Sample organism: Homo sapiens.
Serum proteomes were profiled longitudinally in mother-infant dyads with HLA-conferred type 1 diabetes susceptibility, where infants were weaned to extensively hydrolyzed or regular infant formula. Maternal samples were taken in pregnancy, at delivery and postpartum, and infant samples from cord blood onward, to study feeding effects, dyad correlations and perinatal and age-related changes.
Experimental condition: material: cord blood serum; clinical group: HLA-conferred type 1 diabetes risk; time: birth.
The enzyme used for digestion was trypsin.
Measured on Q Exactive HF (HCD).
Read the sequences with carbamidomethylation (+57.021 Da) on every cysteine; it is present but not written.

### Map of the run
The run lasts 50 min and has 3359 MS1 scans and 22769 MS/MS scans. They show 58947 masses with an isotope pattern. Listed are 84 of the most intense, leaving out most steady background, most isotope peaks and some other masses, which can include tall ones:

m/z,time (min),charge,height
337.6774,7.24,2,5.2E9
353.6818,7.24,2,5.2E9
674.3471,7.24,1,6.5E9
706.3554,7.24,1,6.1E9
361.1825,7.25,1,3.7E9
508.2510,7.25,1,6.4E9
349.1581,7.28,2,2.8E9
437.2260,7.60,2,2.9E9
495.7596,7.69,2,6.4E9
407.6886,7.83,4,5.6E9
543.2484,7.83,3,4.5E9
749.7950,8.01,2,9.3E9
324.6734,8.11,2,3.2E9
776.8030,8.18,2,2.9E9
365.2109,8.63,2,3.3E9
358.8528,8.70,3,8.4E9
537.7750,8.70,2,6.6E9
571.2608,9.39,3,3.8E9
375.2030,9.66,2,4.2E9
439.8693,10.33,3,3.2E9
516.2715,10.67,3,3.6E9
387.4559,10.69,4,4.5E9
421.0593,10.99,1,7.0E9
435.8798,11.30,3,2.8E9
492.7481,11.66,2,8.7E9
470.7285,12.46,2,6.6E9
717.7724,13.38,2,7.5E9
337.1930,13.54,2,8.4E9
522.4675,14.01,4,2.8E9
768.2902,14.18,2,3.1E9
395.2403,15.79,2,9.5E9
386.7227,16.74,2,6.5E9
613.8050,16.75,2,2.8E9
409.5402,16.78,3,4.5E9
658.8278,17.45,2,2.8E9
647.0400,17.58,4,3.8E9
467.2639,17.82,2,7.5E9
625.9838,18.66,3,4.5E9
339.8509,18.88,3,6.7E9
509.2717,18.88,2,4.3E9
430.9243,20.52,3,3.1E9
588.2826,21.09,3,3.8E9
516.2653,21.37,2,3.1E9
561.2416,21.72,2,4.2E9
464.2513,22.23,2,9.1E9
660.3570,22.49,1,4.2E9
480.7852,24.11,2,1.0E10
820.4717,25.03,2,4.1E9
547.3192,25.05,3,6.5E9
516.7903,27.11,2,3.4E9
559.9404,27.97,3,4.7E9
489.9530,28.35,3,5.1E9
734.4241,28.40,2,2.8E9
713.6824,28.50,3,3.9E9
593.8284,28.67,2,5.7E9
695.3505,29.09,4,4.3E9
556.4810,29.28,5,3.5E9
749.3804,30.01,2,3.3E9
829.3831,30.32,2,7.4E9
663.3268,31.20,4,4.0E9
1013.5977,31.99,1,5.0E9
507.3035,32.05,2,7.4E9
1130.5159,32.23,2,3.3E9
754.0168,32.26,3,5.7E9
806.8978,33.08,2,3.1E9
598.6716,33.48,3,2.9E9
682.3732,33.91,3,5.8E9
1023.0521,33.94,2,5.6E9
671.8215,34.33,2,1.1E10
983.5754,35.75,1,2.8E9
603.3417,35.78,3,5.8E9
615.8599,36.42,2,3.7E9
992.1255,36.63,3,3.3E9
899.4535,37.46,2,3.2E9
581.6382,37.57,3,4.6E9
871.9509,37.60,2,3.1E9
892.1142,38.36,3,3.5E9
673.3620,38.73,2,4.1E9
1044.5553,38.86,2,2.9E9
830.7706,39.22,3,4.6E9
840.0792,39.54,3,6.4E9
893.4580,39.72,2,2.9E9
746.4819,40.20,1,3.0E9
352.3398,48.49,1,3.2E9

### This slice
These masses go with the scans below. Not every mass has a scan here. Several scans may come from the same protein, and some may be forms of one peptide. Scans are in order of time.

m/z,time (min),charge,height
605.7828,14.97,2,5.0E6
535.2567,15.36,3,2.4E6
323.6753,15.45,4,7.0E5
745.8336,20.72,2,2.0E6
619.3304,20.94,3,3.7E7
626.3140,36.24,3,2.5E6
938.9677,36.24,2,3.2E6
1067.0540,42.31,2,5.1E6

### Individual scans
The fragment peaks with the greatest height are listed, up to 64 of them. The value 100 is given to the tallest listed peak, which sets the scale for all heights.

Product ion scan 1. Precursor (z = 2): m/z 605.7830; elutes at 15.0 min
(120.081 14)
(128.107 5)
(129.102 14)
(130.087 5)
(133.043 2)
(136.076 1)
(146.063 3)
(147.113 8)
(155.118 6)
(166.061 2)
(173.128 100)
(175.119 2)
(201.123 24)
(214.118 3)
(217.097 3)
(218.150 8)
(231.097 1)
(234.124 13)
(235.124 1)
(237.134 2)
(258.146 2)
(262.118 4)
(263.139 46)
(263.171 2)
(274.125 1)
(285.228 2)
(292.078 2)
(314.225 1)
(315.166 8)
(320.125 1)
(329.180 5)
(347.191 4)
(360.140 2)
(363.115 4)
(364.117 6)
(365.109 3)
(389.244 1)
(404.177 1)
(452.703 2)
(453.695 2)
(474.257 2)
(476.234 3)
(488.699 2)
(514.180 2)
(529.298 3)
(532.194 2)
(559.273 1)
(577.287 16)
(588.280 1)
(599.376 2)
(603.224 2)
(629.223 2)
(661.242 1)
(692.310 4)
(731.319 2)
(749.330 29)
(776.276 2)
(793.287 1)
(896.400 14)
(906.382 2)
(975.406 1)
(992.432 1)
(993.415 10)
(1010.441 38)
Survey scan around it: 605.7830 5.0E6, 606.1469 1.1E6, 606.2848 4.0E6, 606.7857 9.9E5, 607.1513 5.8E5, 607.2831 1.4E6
First choice: TVNFGDTEEAK
Chance of being right: 0.99
From: Alpha-1-antitrypsin (SERPINA1, P01009)
Assigned peaks: y1 147.113 | y2 218.150 | y3 347.191 | y4 476.234 | y5 577.287 | y6 692.310 | y7 749.330 | y8 896.400 | y9 1010.441 | b2 201.123 | b3 315.166 | b9 993.415 | y1-H2O 129.102 | y1-NH3 130.087 | y3-H2O 329.180 | y5-H2O 559.273 | y7-H2O 731.319 | y9-H2O 992.432 | b9-H2O 975.406 | a2 173.128 | int. VN 214.118 | int. TE 231.097 | int. NF-CO 234.124 | int. NF 262.118 | int. FGD 320.125 | int. TEE 360.140 | immonium F 120.081

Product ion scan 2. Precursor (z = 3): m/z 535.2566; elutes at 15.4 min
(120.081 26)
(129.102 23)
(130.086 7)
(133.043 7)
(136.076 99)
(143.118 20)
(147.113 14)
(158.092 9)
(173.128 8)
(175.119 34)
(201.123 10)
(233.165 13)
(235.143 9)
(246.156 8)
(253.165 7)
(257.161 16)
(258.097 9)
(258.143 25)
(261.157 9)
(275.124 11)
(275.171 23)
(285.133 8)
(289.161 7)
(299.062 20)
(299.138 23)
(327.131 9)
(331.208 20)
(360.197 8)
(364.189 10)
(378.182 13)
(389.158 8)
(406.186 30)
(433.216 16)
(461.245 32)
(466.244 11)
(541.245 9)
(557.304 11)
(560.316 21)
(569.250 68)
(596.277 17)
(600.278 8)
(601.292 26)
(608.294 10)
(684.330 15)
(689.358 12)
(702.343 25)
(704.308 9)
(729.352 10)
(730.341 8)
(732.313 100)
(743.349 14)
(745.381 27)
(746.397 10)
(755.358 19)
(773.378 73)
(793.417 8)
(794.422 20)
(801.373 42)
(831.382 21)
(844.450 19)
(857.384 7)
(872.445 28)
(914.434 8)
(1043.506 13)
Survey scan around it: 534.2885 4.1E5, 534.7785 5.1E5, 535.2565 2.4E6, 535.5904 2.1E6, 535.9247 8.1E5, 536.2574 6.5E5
First choice: LRSEDTAVYYCAR
Chance of being right: 0.99
From: Immunoglobulin heavy variable 1-69 (IGHV1-69, P01742) (or a close relative)
Assigned peaks: y1 175.119 | y2 246.156 | y3 406.186 | y4 569.250 | y5 732.313 | y6 831.382 | b5 601.292 | b6 702.343 | b7 773.378 | b8 872.445 | y1-NH3 158.092 | y3-NH3 389.158 | b2-NH3 253.165 | b6-H2O 684.330 | a7 745.381 | a8 844.450 | int. YY-CO 299.138 | int. YY 327.131 | immonium C(cam) 133.043 | immonium Y 136.076

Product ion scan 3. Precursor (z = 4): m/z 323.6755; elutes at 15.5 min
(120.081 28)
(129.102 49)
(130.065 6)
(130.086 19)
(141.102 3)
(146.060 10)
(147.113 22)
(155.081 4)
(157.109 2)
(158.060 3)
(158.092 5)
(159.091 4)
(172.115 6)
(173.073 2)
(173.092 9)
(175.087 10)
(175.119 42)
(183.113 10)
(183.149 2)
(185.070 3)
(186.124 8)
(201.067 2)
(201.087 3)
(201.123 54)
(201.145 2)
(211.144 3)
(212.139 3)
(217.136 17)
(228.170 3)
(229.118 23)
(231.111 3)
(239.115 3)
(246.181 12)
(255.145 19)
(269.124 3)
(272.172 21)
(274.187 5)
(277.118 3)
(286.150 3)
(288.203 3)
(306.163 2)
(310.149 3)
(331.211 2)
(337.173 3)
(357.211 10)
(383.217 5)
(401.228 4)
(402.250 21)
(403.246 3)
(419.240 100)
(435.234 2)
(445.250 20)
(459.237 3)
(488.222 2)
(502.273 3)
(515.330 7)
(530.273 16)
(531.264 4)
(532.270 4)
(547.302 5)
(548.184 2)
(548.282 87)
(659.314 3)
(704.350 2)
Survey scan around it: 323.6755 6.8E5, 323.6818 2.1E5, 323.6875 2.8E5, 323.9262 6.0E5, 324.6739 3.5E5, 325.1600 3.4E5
First choice: GKW(ox)ERPFEVK
Chance of being right: 0.35
Alternatives: something unlisted [0.65]
From: Alpha-1-antitrypsin (SERPINA1, P01009), if the peptide is right
Assigned peaks: y1 147.113 | y2 246.181 | b2 186.124 | b5 2+ 337.173 | b7 2+ 459.237 | y1-H2O 129.102 | y1-NH3 130.086 | y2-H2O 228.170 | y3-H2O 357.211 | immonium F 120.081 | immonium W 159.091

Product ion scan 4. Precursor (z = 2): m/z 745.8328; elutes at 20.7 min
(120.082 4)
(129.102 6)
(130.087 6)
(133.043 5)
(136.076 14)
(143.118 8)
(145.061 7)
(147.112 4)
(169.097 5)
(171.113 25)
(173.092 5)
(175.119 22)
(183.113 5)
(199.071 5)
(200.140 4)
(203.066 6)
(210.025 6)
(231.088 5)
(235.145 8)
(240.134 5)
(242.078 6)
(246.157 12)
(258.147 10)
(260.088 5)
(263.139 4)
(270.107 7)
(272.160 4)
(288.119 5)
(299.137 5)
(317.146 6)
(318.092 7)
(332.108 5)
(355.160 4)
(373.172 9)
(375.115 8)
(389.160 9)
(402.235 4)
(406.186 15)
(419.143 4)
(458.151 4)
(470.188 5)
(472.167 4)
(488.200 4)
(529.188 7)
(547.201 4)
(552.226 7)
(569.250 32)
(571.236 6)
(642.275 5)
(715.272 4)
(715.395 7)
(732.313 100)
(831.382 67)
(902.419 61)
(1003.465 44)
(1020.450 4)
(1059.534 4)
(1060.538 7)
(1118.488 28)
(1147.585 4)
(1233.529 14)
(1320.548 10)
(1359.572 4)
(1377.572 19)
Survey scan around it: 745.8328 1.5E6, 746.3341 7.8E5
Against scan 2, this peptide measures about 113.10 Da lighter. Recurring here: that scan's y1, y2, y3, y4, y5 and y6.
First choice: RSEDTAVYYCAR
Chance of being right: 0.90
From: Immunoglobulin heavy variable 1-69 (IGHV1-69, P01742) (or a close relative)
Assigned peaks: y1 175.119 | y2 246.157 | y3 406.186 | y4 569.250 | y5 732.313 | y6 831.382 | y7 902.419 | y8 1003.465 | y9 1118.488 | y3-NH3 389.160 | y4-NH3 552.226 | int. AV-CO 143.118 | int. AV 171.113 | int. TA 173.092 | int. VY-CO 235.145 | int. VY 263.139 | int. DTA-H2O 270.107 | int. TAV 272.160 | int. DTA 288.119 | int. SED 332.108 | immonium C(cam) 133.043 | immonium Y 136.076

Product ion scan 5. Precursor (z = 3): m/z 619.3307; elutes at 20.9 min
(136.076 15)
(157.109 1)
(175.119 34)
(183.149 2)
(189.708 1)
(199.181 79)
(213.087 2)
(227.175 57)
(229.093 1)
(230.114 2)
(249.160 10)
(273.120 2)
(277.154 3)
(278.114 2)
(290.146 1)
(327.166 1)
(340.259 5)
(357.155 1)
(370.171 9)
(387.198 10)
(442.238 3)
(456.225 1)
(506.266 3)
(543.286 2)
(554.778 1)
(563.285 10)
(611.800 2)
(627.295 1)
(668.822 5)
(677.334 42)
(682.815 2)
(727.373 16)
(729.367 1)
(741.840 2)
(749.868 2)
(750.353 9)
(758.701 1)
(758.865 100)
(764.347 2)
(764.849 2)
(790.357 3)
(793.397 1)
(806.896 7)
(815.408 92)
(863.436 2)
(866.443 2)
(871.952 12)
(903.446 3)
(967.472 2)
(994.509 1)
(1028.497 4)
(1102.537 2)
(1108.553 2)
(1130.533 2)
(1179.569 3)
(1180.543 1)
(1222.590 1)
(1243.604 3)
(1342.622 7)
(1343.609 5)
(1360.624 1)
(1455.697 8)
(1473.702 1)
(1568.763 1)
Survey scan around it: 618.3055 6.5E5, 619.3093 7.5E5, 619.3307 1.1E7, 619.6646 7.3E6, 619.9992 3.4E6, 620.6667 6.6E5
First choice: LLIYSASYRYT(-h2o)GVPDR
Chance of being right: 0.80
Alternatives: something unlisted [0.20]
Assigned peaks: y1 175.119 | y2 290.146 | y3 387.198 | y5 543.286 | y9 1108.553 | y9 2+ 554.778 | y12 2+ 677.334 | y13 2+ 758.865 | y14 2+ 815.408 | y15 2+ 871.952 | b2 227.175 | b3 340.259 | y1-H2O 157.109 | y2-NH3 273.120 | y3-NH3 370.171 | y12-NH3 2+ 668.822 | y13-H2O 2+ 749.868 | y13-NH3 2+ 750.353 | y14-NH3 2+ 806.896 | y15-NH3 2+ 863.436 | a2 199.181 | int. PD 213.087 | int. IY-CO 249.160 | int. IY 277.154 | immonium Y 136.076

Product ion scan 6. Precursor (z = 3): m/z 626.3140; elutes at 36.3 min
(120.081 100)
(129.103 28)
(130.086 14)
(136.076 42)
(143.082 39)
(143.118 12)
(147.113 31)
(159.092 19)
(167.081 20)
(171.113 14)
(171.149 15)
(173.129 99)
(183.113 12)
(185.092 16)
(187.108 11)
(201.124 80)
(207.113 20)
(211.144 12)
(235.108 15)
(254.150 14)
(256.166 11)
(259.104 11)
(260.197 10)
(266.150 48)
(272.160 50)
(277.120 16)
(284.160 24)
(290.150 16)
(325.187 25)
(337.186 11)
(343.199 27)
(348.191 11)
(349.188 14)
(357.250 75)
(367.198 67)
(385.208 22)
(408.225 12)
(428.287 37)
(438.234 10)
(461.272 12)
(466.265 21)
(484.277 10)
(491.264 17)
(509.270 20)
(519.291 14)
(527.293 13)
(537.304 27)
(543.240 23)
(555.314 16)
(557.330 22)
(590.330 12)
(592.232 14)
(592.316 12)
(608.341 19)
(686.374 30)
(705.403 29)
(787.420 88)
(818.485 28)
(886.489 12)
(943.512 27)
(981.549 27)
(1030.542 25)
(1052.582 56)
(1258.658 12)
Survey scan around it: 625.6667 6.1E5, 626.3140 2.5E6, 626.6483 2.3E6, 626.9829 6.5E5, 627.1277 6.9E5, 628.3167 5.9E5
First choice: (carb)-VFSNGADLSGVTEEAPLK
Chance of being right: 0.85
Alternatives: something unlisted [0.15]
From: Alpha-1-antitrypsin (SERPINA1, P01009)
Assigned peaks: y1 147.113 | y2 260.197 | y3 357.250 | y4 428.287 | y5 557.330 | y6 686.374 | y7 787.420 | y8 886.489 | y9 943.512 | y10 1030.542 | y12 1258.658 | b1 143.082 | b2 290.150 | y1-H2O 129.103 | y1-NH3 130.086 | y7-H2O 2+ 385.208 | a3 349.188 | int. SNG 259.104 | immonium F 120.081

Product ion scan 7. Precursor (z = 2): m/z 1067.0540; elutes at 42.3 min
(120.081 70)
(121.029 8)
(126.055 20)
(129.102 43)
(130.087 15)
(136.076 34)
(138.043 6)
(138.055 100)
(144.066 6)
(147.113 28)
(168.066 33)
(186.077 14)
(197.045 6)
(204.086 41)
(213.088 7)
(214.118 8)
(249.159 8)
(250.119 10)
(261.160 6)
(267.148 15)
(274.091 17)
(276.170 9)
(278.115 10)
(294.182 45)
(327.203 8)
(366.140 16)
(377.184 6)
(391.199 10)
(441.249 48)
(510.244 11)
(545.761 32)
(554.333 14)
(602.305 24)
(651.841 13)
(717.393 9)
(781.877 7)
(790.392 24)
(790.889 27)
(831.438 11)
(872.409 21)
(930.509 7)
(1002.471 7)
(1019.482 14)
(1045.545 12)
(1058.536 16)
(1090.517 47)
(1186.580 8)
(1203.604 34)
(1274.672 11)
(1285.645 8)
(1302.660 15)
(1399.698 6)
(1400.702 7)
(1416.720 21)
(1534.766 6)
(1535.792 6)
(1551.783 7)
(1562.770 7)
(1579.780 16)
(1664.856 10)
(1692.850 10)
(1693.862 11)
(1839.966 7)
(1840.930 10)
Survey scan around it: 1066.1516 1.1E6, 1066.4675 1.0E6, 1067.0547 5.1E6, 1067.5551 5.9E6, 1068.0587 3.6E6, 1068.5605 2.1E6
First choice: unknown

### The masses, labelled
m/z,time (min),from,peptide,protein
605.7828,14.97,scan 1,TVNFGDTEEAK,SERPINA1
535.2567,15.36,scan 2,LRSEDTAVYYCAR,IGHV1-69 (or a close relative)
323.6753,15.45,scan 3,GKW(ox)ERPFEVK (only a guess),"SERPINA1, if the peptide is right"
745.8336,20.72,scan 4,RSEDTAVYYCAR,IGHV1-69 (or a close relative)
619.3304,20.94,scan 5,LLIYSASYRYT(-h2o)GVPDR (uncertain),-
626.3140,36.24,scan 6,(carb)-VFSNGADLSGVTEEAPLK,SERPINA1
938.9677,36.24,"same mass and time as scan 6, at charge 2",(carb)-VFSNGADLSGVTEEAPLK,SERPINA1
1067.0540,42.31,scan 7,unlabelled,-

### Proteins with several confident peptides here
- Scans 1 and 6: 2 peptides of Alpha-1-antitrypsin (SERPINA1, P01009). These scans cover residues 168-178 and 335-352 of its 418 residues. Scan 3 may belong here too.
- Scans 2 and 4: 2 peptides of Immunoglobulin heavy variable 1-69 (IGHV1-69, P01742). These scans cover residues 105-117 of its 117 residues. Each could also come from a close relative.